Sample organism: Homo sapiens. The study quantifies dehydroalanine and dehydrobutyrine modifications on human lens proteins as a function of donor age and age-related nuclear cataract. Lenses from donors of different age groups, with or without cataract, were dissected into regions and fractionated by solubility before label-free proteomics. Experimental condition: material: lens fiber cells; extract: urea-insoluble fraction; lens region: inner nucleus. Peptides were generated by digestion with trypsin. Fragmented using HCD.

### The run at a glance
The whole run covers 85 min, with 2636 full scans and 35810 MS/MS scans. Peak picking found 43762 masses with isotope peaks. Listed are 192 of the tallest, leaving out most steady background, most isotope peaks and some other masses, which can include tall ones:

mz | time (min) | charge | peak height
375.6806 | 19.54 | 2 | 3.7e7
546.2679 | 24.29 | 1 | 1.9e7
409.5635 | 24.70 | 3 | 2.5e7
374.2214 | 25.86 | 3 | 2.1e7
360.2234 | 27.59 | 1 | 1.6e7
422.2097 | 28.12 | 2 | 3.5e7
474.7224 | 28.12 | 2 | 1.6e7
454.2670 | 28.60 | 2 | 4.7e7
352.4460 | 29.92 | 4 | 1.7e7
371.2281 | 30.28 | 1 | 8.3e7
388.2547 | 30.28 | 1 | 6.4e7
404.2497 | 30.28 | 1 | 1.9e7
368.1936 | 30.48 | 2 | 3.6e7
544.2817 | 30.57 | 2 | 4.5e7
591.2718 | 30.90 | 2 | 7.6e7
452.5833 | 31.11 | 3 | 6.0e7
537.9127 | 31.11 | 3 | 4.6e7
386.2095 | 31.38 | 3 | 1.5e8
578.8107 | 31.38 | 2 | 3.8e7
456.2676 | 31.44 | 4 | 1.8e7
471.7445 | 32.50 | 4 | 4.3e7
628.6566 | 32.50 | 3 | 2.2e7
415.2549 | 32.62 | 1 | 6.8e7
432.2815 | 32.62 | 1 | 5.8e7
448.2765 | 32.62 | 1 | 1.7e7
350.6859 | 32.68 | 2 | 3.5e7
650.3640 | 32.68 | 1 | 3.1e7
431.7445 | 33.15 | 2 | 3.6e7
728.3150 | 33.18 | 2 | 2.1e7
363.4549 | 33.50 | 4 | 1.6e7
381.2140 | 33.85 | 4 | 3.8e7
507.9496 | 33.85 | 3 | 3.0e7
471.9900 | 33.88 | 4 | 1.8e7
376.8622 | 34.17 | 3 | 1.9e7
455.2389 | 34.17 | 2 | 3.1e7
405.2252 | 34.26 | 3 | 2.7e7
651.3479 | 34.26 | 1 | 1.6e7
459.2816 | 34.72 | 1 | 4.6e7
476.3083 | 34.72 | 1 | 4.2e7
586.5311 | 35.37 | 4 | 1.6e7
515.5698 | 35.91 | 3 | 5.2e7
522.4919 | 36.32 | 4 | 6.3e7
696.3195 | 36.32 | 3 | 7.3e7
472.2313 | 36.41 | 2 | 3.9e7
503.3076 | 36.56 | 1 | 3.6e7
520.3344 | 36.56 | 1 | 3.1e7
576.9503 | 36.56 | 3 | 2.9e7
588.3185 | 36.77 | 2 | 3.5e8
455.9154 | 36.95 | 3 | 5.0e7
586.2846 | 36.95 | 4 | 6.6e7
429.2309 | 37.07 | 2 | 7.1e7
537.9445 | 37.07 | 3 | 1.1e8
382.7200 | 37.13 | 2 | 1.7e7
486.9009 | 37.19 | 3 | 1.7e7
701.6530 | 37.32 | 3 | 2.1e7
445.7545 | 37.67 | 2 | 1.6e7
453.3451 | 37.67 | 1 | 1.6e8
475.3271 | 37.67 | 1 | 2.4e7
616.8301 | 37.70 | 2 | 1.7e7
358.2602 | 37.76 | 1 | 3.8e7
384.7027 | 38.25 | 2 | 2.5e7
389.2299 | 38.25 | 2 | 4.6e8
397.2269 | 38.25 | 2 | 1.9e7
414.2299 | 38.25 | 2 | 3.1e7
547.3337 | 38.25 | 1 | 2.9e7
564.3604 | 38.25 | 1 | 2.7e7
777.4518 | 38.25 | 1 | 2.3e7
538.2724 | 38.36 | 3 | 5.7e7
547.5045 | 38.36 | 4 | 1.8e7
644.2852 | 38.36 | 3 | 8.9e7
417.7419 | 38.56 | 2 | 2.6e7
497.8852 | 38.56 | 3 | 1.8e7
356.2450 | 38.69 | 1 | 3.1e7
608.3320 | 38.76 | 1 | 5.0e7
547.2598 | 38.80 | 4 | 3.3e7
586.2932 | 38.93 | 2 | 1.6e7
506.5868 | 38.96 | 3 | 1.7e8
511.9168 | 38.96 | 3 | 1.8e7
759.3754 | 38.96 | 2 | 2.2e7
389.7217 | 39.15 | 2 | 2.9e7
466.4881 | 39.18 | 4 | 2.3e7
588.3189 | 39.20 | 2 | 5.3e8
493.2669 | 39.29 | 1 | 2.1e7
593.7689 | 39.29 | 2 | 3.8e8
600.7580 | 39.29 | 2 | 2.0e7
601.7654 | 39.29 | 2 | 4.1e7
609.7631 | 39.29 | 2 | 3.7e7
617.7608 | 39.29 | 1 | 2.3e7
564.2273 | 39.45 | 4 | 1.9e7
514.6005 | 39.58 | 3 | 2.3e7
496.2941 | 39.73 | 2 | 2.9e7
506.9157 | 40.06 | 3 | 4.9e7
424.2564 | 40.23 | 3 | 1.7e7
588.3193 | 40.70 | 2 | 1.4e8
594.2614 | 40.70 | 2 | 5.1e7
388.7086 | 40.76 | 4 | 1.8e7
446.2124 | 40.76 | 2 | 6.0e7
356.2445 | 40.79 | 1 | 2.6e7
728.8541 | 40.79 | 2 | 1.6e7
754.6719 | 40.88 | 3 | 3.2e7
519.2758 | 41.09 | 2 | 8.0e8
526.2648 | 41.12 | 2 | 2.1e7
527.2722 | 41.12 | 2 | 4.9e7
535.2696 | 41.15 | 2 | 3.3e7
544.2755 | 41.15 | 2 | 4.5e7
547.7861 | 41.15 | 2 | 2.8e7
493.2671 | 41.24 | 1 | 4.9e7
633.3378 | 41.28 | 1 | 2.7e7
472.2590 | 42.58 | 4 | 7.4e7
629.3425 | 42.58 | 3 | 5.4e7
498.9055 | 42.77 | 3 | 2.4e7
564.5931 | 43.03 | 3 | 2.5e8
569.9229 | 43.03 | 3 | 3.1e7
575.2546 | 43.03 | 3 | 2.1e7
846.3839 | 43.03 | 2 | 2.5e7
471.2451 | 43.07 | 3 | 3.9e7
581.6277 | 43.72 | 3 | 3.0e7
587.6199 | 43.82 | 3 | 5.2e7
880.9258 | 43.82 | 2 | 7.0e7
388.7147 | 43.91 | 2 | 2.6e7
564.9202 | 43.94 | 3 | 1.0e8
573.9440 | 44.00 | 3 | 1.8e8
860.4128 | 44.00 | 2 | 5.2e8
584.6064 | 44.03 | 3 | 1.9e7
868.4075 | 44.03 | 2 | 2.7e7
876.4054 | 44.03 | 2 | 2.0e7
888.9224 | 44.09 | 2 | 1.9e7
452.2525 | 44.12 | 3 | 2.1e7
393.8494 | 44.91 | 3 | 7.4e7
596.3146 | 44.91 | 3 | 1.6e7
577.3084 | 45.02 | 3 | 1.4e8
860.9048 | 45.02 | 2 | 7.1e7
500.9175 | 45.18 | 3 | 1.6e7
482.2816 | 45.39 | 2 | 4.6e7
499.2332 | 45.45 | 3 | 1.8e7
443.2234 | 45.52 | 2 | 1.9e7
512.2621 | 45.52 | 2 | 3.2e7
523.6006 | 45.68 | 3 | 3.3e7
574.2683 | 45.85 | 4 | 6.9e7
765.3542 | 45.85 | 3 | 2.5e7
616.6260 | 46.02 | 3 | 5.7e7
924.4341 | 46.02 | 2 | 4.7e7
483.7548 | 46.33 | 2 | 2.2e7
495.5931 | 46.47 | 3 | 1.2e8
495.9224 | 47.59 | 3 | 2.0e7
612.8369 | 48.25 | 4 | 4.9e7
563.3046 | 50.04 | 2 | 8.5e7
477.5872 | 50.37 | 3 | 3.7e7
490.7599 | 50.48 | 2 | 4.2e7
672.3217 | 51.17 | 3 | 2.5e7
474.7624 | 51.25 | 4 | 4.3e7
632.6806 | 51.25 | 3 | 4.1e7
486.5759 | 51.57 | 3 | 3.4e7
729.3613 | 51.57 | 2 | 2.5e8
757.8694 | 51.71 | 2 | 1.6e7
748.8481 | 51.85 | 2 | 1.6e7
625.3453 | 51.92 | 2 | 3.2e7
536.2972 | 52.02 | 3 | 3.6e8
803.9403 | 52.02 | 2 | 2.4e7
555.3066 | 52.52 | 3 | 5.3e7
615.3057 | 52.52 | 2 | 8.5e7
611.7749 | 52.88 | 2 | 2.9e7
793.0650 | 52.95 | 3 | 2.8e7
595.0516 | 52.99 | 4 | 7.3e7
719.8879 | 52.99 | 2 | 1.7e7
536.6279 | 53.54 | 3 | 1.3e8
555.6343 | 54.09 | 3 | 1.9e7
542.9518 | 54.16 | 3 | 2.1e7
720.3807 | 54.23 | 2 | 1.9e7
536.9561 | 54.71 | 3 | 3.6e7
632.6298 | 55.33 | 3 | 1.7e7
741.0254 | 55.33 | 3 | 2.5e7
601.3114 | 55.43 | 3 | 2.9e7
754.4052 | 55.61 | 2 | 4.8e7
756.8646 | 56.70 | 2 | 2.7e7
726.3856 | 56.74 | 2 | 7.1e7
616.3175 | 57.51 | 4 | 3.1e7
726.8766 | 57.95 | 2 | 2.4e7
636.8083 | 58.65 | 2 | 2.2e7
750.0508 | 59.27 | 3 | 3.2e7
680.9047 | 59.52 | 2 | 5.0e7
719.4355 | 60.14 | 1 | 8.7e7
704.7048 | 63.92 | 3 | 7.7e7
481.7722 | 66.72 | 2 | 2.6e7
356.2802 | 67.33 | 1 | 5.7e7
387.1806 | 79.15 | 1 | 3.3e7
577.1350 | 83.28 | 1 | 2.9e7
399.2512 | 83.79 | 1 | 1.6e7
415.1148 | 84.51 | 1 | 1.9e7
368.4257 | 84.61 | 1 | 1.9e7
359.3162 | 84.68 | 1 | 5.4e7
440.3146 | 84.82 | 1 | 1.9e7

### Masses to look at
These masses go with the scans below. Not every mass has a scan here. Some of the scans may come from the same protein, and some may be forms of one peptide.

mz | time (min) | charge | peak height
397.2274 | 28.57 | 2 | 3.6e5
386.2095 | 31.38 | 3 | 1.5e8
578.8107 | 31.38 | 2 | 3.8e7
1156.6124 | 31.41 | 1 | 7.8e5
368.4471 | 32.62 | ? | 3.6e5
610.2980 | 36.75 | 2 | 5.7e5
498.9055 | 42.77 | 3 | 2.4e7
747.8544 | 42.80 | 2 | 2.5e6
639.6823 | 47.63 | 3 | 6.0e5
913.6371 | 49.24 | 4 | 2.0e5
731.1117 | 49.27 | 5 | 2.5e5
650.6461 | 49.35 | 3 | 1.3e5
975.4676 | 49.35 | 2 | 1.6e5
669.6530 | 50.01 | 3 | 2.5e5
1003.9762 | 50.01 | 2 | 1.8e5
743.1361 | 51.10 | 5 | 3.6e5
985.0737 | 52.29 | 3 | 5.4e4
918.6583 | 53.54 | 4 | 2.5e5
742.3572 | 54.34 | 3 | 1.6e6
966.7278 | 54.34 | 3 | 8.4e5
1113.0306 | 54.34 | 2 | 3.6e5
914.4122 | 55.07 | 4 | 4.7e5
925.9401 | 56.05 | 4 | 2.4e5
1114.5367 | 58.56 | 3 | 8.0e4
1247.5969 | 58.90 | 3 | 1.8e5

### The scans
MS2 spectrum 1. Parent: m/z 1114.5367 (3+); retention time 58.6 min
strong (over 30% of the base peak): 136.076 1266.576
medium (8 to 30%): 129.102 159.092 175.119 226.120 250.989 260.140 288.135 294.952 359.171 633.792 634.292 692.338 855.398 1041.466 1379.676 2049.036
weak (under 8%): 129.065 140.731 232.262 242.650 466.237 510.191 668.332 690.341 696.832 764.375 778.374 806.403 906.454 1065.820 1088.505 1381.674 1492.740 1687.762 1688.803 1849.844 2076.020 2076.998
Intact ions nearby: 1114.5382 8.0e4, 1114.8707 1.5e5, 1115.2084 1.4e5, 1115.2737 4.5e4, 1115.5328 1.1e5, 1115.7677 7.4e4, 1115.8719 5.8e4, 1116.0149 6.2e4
Likeliest peptide: TWAVYERPNFAGYMYILPQGEYPEYQR
Confidence: 99%
Labelled peaks: 1266.576 -> y10 | 136.076 -> Imm-Y | 692.338 -> y5 | 1041.466 -> y8 | 1379.676 -> y11 | 288.135 -> b2 | 855.398 -> y6 | 359.171 -> b3 | 226.120 -> int(PQ) | 159.092 -> Imm-W | 633.792 -> y10²⁺ | 175.119 -> y1 | 260.140 -> a2 | 1849.844 -> b15 | 696.832 -> b12²⁺ | 2076.020 -> b17 | 906.454 -> b7 | 466.237 -> y3 | 778.374 -> b13²⁺ | 1492.740 -> y12 | 668.332 -> b11²⁺ | 129.065 -> int(AG) | 690.341 -> y11²⁺

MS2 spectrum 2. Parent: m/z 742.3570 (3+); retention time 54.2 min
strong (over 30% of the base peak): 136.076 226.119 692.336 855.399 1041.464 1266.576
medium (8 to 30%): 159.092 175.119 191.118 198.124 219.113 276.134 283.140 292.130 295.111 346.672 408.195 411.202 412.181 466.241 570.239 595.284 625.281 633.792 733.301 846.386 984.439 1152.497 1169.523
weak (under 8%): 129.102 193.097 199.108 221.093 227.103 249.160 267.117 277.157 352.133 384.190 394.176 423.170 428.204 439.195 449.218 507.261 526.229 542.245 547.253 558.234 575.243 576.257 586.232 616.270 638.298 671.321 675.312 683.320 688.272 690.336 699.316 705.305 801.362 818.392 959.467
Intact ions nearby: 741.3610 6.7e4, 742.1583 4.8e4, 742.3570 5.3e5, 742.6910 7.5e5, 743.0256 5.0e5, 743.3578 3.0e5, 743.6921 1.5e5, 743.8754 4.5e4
Relative to scan 1, this peptide measures about 1116.54 Da lighter. Recurring here: that scan's y1, y3, y5, y6, y8, y10, y10²⁺ and y11²⁺. Shifted by that mass: scan 1's b15 to 733.301 (b6 here), b17 to 959.467 (b8 here).
Likeliest peptide: FAGYMYILPQGEYPEYQR
Confidence: 99%
Labelled peaks: 692.336 -> y5 | 136.076 -> Imm-Y | 1041.464 -> y8 | 1266.576 -> y10 | 226.119 -> int(PQ) | 855.399 -> y6 | 633.792 -> y10²⁺ | 346.672 -> y5²⁺ | 412.181 -> int(PQGE) | 466.241 -> y3 | 175.119 -> y1 | 733.301 -> b6 | 191.118 -> a2 | 283.140 -> int(PQG) | 595.284 -> y4 | 1169.523 -> y9 | 295.111 -> int(YM) | 219.113 -> b2 | 984.439 -> y7 | 1152.497 -> y9-NH3 | 846.386 -> b7 | 625.281 -> y10-NH3²⁺ | 198.124 -> int(PQ-CO) | 276.134 -> b3 | 411.202 -> a4 | 570.239 -> b5 | 408.195 -> int(MYI) | 292.130 -> int(YQ) | 352.133 -> int(GYM) | 576.257 -> y9-H2O²⁺ | 675.312 -> y5-NH3 | 193.097 -> int(GY-CO) | 818.392 -> a7 | 428.204 -> y6²⁺ | 267.117 -> int(YM-CO) | 227.103 -> int(PE) | 959.467 -> b8 | 249.160 -> int(YI-CO) | 277.157 -> int(YI) | 705.305 -> a6 | 423.170 -> int(AGYM) | 542.245 -> a5 | 439.195 -> b4 | 575.243 -> int(PQGEY) | 449.218 -> y3-NH3 | 199.108 -> int(PE-CO) | 690.336 -> y11²⁺ | 221.093 -> int(GY)

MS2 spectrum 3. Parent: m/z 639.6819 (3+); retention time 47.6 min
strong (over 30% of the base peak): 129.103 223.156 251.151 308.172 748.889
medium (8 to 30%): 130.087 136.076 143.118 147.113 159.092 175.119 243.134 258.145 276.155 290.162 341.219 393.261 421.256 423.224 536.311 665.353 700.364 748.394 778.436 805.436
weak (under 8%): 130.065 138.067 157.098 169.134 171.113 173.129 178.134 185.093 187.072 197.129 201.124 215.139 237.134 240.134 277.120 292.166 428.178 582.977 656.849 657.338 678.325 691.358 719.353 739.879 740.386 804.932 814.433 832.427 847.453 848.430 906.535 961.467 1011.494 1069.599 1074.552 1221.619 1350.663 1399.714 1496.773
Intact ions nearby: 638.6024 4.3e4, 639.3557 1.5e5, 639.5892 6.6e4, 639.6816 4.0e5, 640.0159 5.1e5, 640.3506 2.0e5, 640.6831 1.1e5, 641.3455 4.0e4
Likeliest peptide: AVHLPSGGQ[Deamidated]YKIQ[Deamidated]IFEK
Confidence: 95%
Labelled peaks: 308.172 -> b3 | 748.889 -> y13²⁺ | 129.103 -> y1-H2O | 251.151 -> int(HL) | 223.156 -> int(HL-CO) | 136.076 -> Imm-Y | 421.256 -> b4 | 147.113 -> y1 | 290.162 -> b3-H2O | 143.118 -> a2 | 778.436 -> y6 | 423.224 -> y3 | 258.145 -> y2-H2O | 130.087 -> y1-NH3 | 665.353 -> y5 | 276.155 -> y2 | 700.364 -> y12²⁺ | 536.311 -> y4 | 805.436 -> y14²⁺ | 243.134 -> int(IQ[Deamidated]) | 393.261 -> a4 | 582.977 -> y15³⁺ | 906.535 -> y7 | 1399.714 -> y12 | 215.139 -> int(IQ[Deamidated]-CO) | 848.430 -> b9 | 157.098 -> int(PS-CO) | 1069.599 -> y8 | 656.849 -> y11²⁺ | 185.093 -> int(PS) | 428.178 -> int(PSGGQ[Deamidated]) | 292.166 -> int(YK) | 1496.773 -> y13 | 1011.494 -> b10 | 740.386 -> y13-H2O²⁺ isotope | 237.134 -> int(VH) | 277.120 -> int(FE) | 691.358 -> b13²⁺ | 187.072 -> int(GQ[Deamidated]) | 739.879 -> y13-H2O²⁺ | 171.113 -> b2

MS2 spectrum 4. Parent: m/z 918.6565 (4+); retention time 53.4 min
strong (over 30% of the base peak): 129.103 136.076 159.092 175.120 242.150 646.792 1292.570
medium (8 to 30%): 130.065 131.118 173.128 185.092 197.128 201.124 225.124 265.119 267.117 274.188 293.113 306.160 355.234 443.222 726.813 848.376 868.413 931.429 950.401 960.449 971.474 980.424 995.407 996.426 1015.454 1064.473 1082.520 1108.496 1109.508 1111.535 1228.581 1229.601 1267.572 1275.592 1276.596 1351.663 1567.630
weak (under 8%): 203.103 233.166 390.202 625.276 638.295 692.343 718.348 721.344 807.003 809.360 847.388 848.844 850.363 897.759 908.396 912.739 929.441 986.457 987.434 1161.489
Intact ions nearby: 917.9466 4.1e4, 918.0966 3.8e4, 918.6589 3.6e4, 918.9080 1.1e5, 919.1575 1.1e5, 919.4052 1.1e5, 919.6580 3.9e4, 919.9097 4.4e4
Likeliest peptide: IQIFEKGDFSGQMYETTEDC[Carbamidomethyl]PSIM[Oxidation]EQ[Deamidated]FHMR
Confidence: 60%
Also possible: something else (prob. 40%)
Labelled peaks: 242.150 -> b2 | 136.076 -> Imm-Y | 1292.570 -> y10 | 646.792 -> y10²⁺ | 175.120 -> y1 | 1228.581 -> y10-CH4SO | 185.092 -> int(PS) | 995.407 -> y7 | 201.124 -> int(SI) | 443.222 -> y3 | 1567.630 -> y12 | 1109.508 -> y8 isotope | 726.813 -> y11²⁺ | 173.128 -> int(SI-CO) | 355.234 -> b3 | 848.376 -> y6 | 293.113 -> int(YE) | 1108.496 -> y8 | 225.124 -> b2-NH3 | 306.160 -> y2 | 265.119 -> int(YE-CO) | 390.202 -> int(IFE) | 203.103 -> int(TT) | 848.844 -> y13²⁺

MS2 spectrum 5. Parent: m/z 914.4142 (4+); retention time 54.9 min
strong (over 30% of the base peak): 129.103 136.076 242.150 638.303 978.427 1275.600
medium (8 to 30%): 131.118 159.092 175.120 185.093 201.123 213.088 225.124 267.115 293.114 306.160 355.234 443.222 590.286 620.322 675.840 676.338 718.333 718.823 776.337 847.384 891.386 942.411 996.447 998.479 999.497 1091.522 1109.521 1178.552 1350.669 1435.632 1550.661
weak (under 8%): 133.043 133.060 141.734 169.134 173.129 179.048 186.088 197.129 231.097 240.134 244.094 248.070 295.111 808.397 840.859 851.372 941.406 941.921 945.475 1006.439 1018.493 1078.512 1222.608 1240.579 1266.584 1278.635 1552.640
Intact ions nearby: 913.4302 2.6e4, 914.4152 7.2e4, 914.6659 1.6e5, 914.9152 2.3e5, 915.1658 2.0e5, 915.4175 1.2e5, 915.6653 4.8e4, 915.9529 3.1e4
Likeliest peptide: IQIFEKGDFSGQMYETTEDC[Carbamidomethyl]PSIMEQFHMR
Confidence: 99%
Labelled peaks: 242.150 -> b2 | 1275.600 -> y10 | 136.076 -> Imm-Y | 638.303 -> y10²⁺ | 978.427 -> y7 | 175.120 -> y1 | 847.384 -> y6 | 1550.661 -> y12 | 355.234 -> b3 | 443.222 -> y3 | 225.124 -> b2-NH3 | 590.286 -> y4 | 293.114 -> int(YE) | 1350.669 -> b12 | 1178.552 -> y9 | 676.338 -> b12²⁺ isotope | 185.093 -> int(PS) | 1091.522 -> y8 | 1435.632 -> y11 | 306.160 -> y2 | 201.123 -> int(SI) | 675.840 -> b12²⁺ | 213.088 -> int(ET-H2O) | 267.115 -> int(MY-CO) | 941.406 -> y15²⁺ | 173.129 -> int(SI-CO) | 1222.608 -> b11 | 133.043 -> Imm-C(cam) | 186.088 -> int(GQ) | 231.097 -> int(ET) | 295.111 -> int(MY)

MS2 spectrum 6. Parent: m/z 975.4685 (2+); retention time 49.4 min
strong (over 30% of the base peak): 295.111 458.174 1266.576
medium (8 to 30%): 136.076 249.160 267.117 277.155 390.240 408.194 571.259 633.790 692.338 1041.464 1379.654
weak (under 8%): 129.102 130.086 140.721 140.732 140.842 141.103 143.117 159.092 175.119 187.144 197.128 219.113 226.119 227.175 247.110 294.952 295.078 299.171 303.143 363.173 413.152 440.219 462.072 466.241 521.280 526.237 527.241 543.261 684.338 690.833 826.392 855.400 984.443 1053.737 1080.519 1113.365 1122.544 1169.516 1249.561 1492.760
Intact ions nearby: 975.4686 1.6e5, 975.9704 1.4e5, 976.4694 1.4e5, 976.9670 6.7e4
Relative to scan 2, this peptide measures about 275.13 Da lighter. The peaks in common include that scan's y3, y5, y6, y7, y8, y9, y10 and y10²⁺. Moved by the same mass: scan 2's b5 to 295.111 (b2 here), b6 to 458.174 (b3 here), b7 to 571.259 (b4 here), b8 to 684.338 (b5 here).
Likeliest peptide: YMYILPQGEYPEYQR
Confidence: 99%
Labelled peaks: 1266.576 -> y10 | 295.111 -> b2 | 458.174 -> b3 | 136.076 -> Imm-Y | 1379.654 -> y11 | 267.117 -> a2 | 277.155 -> int(YI) | 249.160 -> int(YI-CO) | 408.194 -> int(MYI) | 692.338 -> y5 | 1041.464 -> y8 | 571.259 -> b4 | 390.240 -> int(YIL) | 633.790 -> y10²⁺ | 175.119 -> y1 | 855.400 -> y6 | 543.261 -> a4 | 226.119 -> int(PQ) | 1169.516 -> y9 | 466.241 -> y3 | 521.280 -> int(MYIL) | 984.443 -> y7 | 684.338 -> b5 | 227.175 -> int(IL)

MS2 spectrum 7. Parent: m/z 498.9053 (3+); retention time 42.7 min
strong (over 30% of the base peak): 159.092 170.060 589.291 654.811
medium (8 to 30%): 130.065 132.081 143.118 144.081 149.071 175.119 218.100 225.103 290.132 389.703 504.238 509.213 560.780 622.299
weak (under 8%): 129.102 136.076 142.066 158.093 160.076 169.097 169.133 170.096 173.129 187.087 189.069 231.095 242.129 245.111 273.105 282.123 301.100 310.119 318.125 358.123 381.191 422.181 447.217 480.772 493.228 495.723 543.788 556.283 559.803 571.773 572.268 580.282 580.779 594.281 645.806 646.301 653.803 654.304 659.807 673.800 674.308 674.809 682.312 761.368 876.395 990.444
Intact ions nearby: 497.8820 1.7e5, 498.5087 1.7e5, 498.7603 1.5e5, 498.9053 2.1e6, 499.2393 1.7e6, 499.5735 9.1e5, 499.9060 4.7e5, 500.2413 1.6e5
Likeliest peptide: WMGLNDRLSSC[Carbamidomethyl]R
Confidence: 99%
Labelled peaks: 589.291 -> y10²⁺ | 654.811 -> y11²⁺ | 159.092 -> Imm-W | 389.703 -> y6²⁺ | 175.119 -> y1 | 560.780 -> y9²⁺ | 504.238 -> y8²⁺ | 290.132 -> a2 | 622.299 -> y5 | 509.213 -> y4 | 646.301 -> y11-NH3²⁺ | 493.228 -> precursor-NH3³⁺ | 990.444 -> y8-NH3 | 580.779 -> b10²⁺ | 318.125 -> b2 | 158.093 -> y1-NH3 | 580.282 -> y10-H2O²⁺ | 876.395 -> y7-NH3 | 645.806 -> y11-H2O²⁺ | 422.181 -> y3 | 447.217 -> y7²⁺ | 189.069 -> int(MG) | 761.368 -> y6-NH3 | 495.723 -> y8-NH3²⁺ | 571.773 -> b10-H2O²⁺ | 381.191 -> y6-NH3²⁺ | 572.268 -> b10-NH3²⁺

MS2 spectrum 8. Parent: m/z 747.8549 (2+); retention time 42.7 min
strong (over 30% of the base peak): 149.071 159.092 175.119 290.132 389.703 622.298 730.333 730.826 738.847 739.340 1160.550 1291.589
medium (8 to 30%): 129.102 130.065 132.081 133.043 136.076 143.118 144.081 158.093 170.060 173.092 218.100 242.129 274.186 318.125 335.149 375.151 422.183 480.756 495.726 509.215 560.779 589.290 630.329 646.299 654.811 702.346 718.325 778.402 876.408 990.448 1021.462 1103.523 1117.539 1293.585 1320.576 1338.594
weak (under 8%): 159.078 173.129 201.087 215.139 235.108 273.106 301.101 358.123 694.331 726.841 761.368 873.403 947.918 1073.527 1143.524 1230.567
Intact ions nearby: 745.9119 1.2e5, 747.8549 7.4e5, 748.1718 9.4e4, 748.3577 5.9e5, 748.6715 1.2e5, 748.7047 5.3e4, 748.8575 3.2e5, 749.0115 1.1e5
The same neutral mass as scan 7, at another charge and at about the same time. The peaks in common include that scan's y1, y3, y4, y5, y6²⁺, y9²⁺, y10²⁺ and y11²⁺.
Likeliest peptide: WMGLNDRLSSC[Carbamidomethyl]R
Confidence: 99%
Labelled peaks: 739.340 -> precursor-NH3²⁺ | 389.703 -> y6²⁺ | 159.092 -> Imm-W | 1160.550 -> b10 | 175.119 -> y1 | 738.847 -> precursor-H2O²⁺ | 290.132 -> a2 | 1291.589 -> y11-NH3 | 622.298 -> y5 | 990.448 -> y8-NH3 | 318.125 -> b2 | 589.290 -> y10²⁺ | 509.215 -> y4 | 375.151 -> b3 | 654.811 -> y11²⁺ | 876.408 -> y7-NH3 | 158.093 -> y1-NH3 | 778.402 -> y6 | 1320.576 -> b11 | 1103.523 -> y9-NH3 | 422.183 -> y3 | 335.149 -> y2 | 495.726 -> y8-NH3²⁺ | 133.043 -> Imm-C(cam) | 560.779 -> y9²⁺ | 646.299 -> y11-NH3²⁺ | 761.368 -> y6-NH3 | 873.403 -> b7 | 1143.524 -> b10-NH3 | 1073.527 -> b9

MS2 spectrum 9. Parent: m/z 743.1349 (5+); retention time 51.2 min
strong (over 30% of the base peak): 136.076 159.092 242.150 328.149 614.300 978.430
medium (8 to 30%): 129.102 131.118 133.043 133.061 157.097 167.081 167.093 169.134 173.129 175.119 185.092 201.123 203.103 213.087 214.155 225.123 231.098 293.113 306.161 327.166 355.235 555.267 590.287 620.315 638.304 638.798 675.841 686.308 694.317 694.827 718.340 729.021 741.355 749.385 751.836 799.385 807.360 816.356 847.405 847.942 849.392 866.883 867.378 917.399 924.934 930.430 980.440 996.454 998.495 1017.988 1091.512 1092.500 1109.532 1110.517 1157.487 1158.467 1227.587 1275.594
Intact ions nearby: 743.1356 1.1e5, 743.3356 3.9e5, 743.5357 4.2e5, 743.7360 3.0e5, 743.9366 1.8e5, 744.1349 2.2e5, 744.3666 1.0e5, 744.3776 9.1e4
Likeliest peptide: not identified

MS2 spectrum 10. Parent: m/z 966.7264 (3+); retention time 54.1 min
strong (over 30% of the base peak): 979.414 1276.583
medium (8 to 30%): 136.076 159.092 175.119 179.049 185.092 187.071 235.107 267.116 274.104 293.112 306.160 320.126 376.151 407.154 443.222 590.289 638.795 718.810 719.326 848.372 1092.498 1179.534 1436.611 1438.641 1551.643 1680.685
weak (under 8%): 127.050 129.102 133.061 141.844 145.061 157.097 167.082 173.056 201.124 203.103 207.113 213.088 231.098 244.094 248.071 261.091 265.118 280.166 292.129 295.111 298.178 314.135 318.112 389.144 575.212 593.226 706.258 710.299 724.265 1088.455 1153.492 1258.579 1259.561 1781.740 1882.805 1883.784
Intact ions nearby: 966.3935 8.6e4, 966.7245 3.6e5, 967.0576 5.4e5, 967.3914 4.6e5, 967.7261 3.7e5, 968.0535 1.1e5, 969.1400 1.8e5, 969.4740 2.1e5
Relative to scan 5, this peptide measures about 756.47 Da lighter. The peaks in common include that scan's y1, y2, y3 and y4.
Likeliest peptide: GDFSGQ[Deamidated]MYETTEDC[Carbamidomethyl]PSIMEQ[Deamidated]FHMR
Confidence: 65%
Also possible: GDFSGQMYETTEDC[Carbamidomethyl]PSIMEQ[Deamidated]FHMR with an M+1 precursor (prob. 30%)
Deamidation and a 13C precursor both add about 1 Da.
Labelled peaks under the best match: 1276.583 -> y10 | 979.414 -> y7 | 1436.611 -> y11 | 1551.643 -> y12 | 719.326 -> y5 | 638.795 -> y10²⁺ | 848.372 -> y6 | 136.076 -> Imm-Y | 590.289 -> y4 | 175.119 -> y1 | 443.222 -> y3 | 1092.498 -> y8 | 306.160 -> y2 | 1179.534 -> y9 | 293.112 -> int(YE) | 185.092 -> int(PS) | 235.107 -> int(FS) | 718.810 -> y11²⁺ | 320.126 -> b3 | 1680.685 -> y13 | 267.116 -> int(MY-CO) | 407.154 -> b4 | 187.071 -> int(GQ[Deamidated]) | 274.104 -> int(SGQ[Deamidated]) | 575.212 -> b6-H2O | 231.098 -> int(ET) | 1781.740 -> y14 | 207.113 -> int(FS-CO) | 280.166 -> int(PSI-H2O) | 203.103 -> int(TT) | 593.226 -> b6 | 173.056 -> b2 | 167.082 -> int(PS-H2O) | 292.129 -> a3 | 710.299 -> y11-NH3²⁺ | 295.111 -> int(MY) | 213.088 -> int(ET-H2O) | 1259.561 -> y10-NH3 | 298.178 -> int(PSI) | 318.112 -> int(GQ[Deamidated]M) | 157.097 -> int(PS-CO) | 201.124 -> int(SI) | 724.265 -> b7 | 145.061 -> a2 | 706.258 -> b7-H2O | 265.118 -> int(YE-CO) | 261.091 -> int(Q[Deamidated]M) | 389.144 -> b4-H2O | 1258.579 -> y10-H2O

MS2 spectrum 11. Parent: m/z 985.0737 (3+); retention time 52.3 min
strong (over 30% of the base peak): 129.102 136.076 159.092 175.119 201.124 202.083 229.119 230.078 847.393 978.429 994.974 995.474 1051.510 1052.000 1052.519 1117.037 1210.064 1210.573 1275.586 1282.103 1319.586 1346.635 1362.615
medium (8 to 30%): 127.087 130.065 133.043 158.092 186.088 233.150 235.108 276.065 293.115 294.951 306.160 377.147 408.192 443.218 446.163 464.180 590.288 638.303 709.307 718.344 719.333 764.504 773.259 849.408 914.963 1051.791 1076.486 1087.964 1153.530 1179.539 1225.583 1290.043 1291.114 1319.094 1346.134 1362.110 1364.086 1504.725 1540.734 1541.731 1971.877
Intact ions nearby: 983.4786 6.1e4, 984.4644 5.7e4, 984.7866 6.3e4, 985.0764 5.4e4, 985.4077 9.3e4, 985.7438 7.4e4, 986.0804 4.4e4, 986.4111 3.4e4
Likeliest peptide: [Carbamidomethyl]-GDFSGQMYETTEDC[Carbamidomethyl]PSIMEQFHMR
Confidence: 35%
Also possible: something else (prob. 65%)
Labelled peaks: 230.078 -> b2 | 175.119 -> y1 | 136.076 -> Imm-Y | 847.393 -> y6 | 202.083 -> a2 | 978.429 -> y7 | 133.043 -> Imm-C(cam) | 718.344 -> y5 | 590.288 -> y4 | 158.092 -> y1-NH3 | 464.180 -> b4 | 377.147 -> b3 | 443.218 -> y3 | 446.163 -> b4-H2O | 306.160 -> y2 | 709.307 -> y11-H2O²⁺ | 638.303 -> y10²⁺

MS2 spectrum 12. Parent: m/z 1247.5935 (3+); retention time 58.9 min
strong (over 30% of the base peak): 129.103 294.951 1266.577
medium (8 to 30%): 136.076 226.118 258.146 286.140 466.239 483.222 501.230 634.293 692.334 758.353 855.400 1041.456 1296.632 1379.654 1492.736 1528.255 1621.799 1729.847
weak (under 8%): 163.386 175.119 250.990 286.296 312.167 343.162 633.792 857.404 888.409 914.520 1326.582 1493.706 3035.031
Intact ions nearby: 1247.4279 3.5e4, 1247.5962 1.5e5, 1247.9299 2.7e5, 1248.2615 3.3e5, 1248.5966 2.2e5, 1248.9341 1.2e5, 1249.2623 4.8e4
Likeliest peptide: [Carbamidomethyl]-VEGGTWAVYERPNFAGYMYILPQGEYPEYQR
Confidence: 35%
Also possible: something else (prob. 65%)
Labelled peaks: 1266.577 -> y10 | 129.103 -> a1 | 1379.654 -> y11 | 692.334 -> y5 | 258.146 -> a2 | 1492.736 -> y12 | 501.230 -> b5 | 286.140 -> b2 | 1041.456 -> y8 | 466.239 -> y3 | 483.222 -> b5-H2O | 758.353 -> b7 | 136.076 -> Imm-Y | 855.400 -> y6 | 1296.632 -> y21²⁺ | 634.293 -> y10²⁺ isotope | 226.118 -> int(PQ) | 633.792 -> y10²⁺ | 857.404 -> b8 | 343.162 -> b3 | 175.119 -> y1

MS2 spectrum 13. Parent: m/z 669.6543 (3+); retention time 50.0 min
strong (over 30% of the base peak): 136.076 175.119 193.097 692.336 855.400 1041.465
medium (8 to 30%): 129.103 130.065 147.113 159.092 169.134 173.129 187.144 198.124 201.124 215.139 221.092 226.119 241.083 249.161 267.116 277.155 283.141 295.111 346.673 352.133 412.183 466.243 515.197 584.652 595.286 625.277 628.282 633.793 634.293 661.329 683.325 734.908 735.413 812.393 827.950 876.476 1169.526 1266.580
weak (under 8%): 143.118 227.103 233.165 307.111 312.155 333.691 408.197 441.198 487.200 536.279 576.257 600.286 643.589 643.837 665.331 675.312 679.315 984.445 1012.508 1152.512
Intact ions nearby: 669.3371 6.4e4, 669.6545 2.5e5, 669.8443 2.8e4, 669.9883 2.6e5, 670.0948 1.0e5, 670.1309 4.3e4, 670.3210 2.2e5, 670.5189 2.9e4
Against scan 6, the neutral mass is about 57.02 Da heavier. The peaks in common include that scan's y3, y5, y6, y7, y8, y9, y10 and y10²⁺. Moved by the same mass: scan 6's b2 to 352.133 (b3 here), b3 to 515.197 (b4 here), b4 to 628.282 (b5 here).
Likeliest peptide: GYMYILPQGEYPEYQR
Confidence: 99%
Labelled peaks: 136.076 -> Imm-Y | 692.336 -> y5 | 193.097 -> a2 | 1041.465 -> y8 | 855.400 -> y6 | 175.119 -> y1 | 226.119 -> int(PQ) | 346.673 -> y5²⁺ | 1266.580 -> y10 | 221.092 -> b2 | 352.133 -> b3 | 634.293 -> y10²⁺ isotope | 295.111 -> int(YM) | 633.793 -> y10²⁺ | 466.243 -> y3 | 412.183 -> int(PQGE) | 249.161 -> int(YI-CO) | 595.286 -> y4 | 267.116 -> int(YM-CO) | 277.155 -> int(YI) | 515.197 -> b4 | 283.141 -> int(PQG) | 628.282 -> b5 | 1169.526 -> y9 | 625.277 -> y10-NH3²⁺ | 198.124 -> int(PQ-CO) | 227.103 -> int(PE) | 600.286 -> a5 | 408.197 -> int(MYI) | 675.312 -> y5-NH3 | 984.445 -> y7 | 487.200 -> a4 | 576.257 -> y9-H2O²⁺

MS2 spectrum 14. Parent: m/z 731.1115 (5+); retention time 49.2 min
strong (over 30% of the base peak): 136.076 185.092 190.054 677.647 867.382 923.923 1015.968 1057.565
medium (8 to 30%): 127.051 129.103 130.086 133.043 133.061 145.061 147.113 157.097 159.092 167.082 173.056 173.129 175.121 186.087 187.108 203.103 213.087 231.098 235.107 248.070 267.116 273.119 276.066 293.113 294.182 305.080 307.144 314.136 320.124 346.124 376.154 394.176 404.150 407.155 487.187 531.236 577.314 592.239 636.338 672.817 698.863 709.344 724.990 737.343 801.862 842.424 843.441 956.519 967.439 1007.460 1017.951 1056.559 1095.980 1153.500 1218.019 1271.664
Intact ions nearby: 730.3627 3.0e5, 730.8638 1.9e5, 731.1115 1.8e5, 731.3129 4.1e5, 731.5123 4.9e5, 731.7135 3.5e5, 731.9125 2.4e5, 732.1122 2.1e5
Likeliest peptide: GDFSGQMYETTEDC[Carbamidomethyl]PSIMEQ[Deamidated]FHMREIHSC[Carbamidomethyl]K
Confidence: 98%
Labelled peaks: 1015.968 -> y16²⁺ | 867.382 -> y13²⁺ | 136.076 -> Imm-Y | 677.647 -> y16³⁺ | 185.092 -> int(PS) | 923.923 -> y14²⁺ | 801.862 -> y12²⁺ | 967.439 -> y15²⁺ | 133.043 -> Imm-C(cam) | 394.176 -> y3 | 203.103 -> int(TT) | 1153.500 -> y18²⁺ | 231.098 -> int(ET) | 293.113 -> int(YE) | 235.107 -> int(FS) | 173.056 -> b2 | 167.082 -> int(PS-H2O) | 276.066 -> int(DC[Carbamidomethyl]) | 273.119 -> int(SGQ) | 1095.980 -> y17²⁺ | 531.236 -> y4 | 129.103 -> y1-H2O | 157.097 -> int(PS-CO) | 1007.460 -> y16-NH3²⁺ | 346.124 -> int(TED) | 307.144 -> y2 | 737.343 -> y11²⁺ | 145.061 -> a2 | 592.239 -> b6 | 213.087 -> int(ET-H2O) | 186.087 -> int(GQ) | 407.155 -> b4 | 320.124 -> b3 | 248.070 -> int(SC[Carbamidomethyl]) | 147.113 -> y1 | 130.086 -> y1-NH3 | 672.817 -> y10²⁺ | 1218.019 -> y19²⁺

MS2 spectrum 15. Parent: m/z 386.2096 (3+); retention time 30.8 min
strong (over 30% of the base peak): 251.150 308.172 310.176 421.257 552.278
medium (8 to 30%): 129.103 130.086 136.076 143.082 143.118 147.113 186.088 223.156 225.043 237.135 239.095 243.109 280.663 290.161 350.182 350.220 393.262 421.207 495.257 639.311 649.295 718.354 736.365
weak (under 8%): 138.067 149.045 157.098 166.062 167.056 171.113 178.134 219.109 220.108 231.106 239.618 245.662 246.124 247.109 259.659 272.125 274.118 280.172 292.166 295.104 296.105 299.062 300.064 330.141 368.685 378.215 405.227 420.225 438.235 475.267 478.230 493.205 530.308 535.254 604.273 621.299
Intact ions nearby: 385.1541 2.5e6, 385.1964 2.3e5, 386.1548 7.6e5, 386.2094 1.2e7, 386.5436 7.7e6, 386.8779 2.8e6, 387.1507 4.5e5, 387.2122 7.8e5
Compared with scan 3, this peptide measures about 760.42 Da lighter. Recurring here: that scan's b2, b3, b4 and y1. Shifted by that mass, divided by the ion's charge: scan 3's y12 to 639.311 (y6 here), y13 to 736.365 (y7 here), y13²⁺ to 368.685 (y7²⁺ here).
Likeliest peptide: AVHLPSGGQYK
Confidence: 99%
Labelled peaks: 308.172 -> b3 | 552.278 -> y5 | 310.176 -> y2 | 251.150 -> int(HL) | 421.257 -> b4 | 639.311 -> y6 | 223.156 -> int(HL-CO) | 143.118 -> a2 | 237.135 -> int(VH) | 243.109 -> int(GGQ) | 136.076 -> Imm-Y | 129.103 -> y1-H2O | 290.161 -> b3-H2O | 736.365 -> y7 | 147.113 -> y1 | 495.257 -> y4 | 421.207 -> y3-NH3 | 350.220 -> int(VHL) | 718.354 -> y7-H2O | 186.088 -> int(GQ) | 130.086 -> y1-NH3 | 393.262 -> a4 | 621.299 -> y6-H2O | 330.141 -> int(SGGQ) | 239.618 -> y4-NH3²⁺ | 420.225 -> y3-H2O | 171.113 -> b2 | 259.659 -> b5²⁺ | 292.166 -> y2-H2O | 438.235 -> y3 | 535.254 -> y5-NH3 | 478.230 -> y4-NH3 | 368.685 -> y7²⁺

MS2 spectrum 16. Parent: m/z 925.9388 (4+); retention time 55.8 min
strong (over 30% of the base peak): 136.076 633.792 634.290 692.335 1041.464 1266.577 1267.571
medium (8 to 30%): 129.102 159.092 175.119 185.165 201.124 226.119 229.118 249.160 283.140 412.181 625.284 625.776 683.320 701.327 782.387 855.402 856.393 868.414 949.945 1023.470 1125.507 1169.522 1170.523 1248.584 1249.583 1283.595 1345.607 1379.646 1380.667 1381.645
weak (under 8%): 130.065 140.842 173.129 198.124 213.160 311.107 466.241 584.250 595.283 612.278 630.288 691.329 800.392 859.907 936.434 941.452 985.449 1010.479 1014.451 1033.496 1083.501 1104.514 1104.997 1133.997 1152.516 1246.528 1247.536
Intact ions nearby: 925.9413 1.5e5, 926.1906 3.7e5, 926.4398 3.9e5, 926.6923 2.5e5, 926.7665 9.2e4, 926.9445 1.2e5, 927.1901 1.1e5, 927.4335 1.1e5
Against scan 1, this peptide measures about 359.14 Da heavier. Shared peaks include scan 1's y1, y3, y5, y6, y8, y10, y10²⁺ and y11.
Likeliest peptide: VEGGTWAVYERPN[Deamidated]FAGYM[Oxidation]YILPQGEYPEYQR
Confidence: 80%
Also possible: VEGGTWAVYER[Deamidated]PNFAGYM[Oxidation]YILPQGEYPEYQR (prob. 5%)
The fragments leave the site open.
Labelled peaks under the best match: 1267.571 -> y10 isotope | 136.076 -> Imm-Y | 1266.577 -> y10 | 692.335 -> y5 | 633.792 -> y10²⁺ | 1041.464 -> y8 | 226.119 -> int(PQ) | 201.124 -> a2 | 855.402 -> y6 | 229.118 -> b2 | 159.092 -> Imm-W | 412.181 -> int(PQGE) | 175.119 -> y1 | 868.414 -> b16²⁺ | 1379.646 -> y11 | 683.320 -> b7-H2O | 949.945 -> b17²⁺ | 283.140 -> int(PQG) | 1170.523 -> y9 isotope | 701.327 -> b7 | 625.284 -> y10-NH3²⁺ | 782.387 -> b8-H2O | 1169.522 -> y9 | 1023.470 -> b18²⁺ | 800.392 -> b8 | 198.124 -> int(PQ-CO) | 630.288 -> b6 | 1014.451 -> b18-H2O²⁺ | 466.241 -> y3 | 595.283 -> y4 | 1104.997 -> b19²⁺ | 311.107 -> int(YM[Oxidation]) | 612.278 -> b6-H2O

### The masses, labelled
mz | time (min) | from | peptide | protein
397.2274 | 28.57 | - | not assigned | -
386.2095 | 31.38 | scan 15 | AVHLPSGGQYK | CRYGS
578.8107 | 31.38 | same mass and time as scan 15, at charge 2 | AVHLPSGGQYK | CRYGS
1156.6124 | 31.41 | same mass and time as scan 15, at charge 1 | AVHLPSGGQYK | CRYGS
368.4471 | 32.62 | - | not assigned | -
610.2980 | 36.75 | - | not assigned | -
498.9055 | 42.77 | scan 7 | WMGLNDRLSSC[Carbamidomethyl]R | CRYGS
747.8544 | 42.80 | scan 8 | WMGLNDRLSSC[Carbamidomethyl]R | CRYGS
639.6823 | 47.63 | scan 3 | AVHLPSGGQ[Deamidated]YKIQ[Deamidated]IFEK | CRYGS
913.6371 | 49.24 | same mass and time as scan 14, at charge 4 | GDFSGQMYETTEDC[Carbamidomethyl]PSIMEQ[Deamidated]FHMREIHSC[Carbamidomethyl]K | CRYGS
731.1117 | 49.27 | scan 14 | GDFSGQMYETTEDC[Carbamidomethyl]PSIMEQ[Deamidated]FHMREIHSC[Carbamidomethyl]K | CRYGS
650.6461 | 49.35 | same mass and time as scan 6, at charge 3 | YMYILPQGEYPEYQR | CRYGS
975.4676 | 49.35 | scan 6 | YMYILPQGEYPEYQR | CRYGS
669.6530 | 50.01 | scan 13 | GYMYILPQGEYPEYQR | CRYGS
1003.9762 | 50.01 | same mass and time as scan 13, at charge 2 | GYMYILPQGEYPEYQR | CRYGS
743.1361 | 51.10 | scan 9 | not assigned | -
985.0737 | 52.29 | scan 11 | [Carbamidomethyl]-GDFSGQMYETTEDC[Carbamidomethyl]PSIMEQFHMR (only a guess) | CRYGS, if the peptide is right
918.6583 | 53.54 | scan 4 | IQIFEKGDFSGQMYETTEDC[Carbamidomethyl]PSIM[Oxidation]EQ[Deamidated]FHMR (uncertain) | CRYGS, if the peptide is right
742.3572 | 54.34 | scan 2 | FAGYMYILPQGEYPEYQR | CRYGS
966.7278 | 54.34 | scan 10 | GDFSGQ[Deamidated]MYETTEDC[Carbamidomethyl]PSIMEQ[Deamidated]FHMR (uncertain) | CRYGS
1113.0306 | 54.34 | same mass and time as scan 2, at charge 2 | FAGYMYILPQGEYPEYQR | CRYGS
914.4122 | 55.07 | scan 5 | IQIFEKGDFSGQMYETTEDC[Carbamidomethyl]PSIMEQFHMR | CRYGS
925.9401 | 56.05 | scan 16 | VEGGTWAVYERPN[Deamidated]FAGYM[Oxidation]YILPQGEYPEYQR (site uncertain) | CRYGS
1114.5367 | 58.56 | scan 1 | TWAVYERPNFAGYMYILPQGEYPEYQR | CRYGS
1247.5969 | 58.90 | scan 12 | [Carbamidomethyl]-VEGGTWAVYERPNFAGYMYILPQGEYPEYQR (only a guess) | CRYGS, if the peptide is right

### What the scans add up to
- Scans 1, 2, 3, 5, 6, 7, 8, 10, 13, 14, 15 and 16: 11 peptides of Gamma-crystallin S (CRYGS, P22914). These scans cover residues 42-131 of its 178 residues. Scans 4, 11 and 12 may belong here too.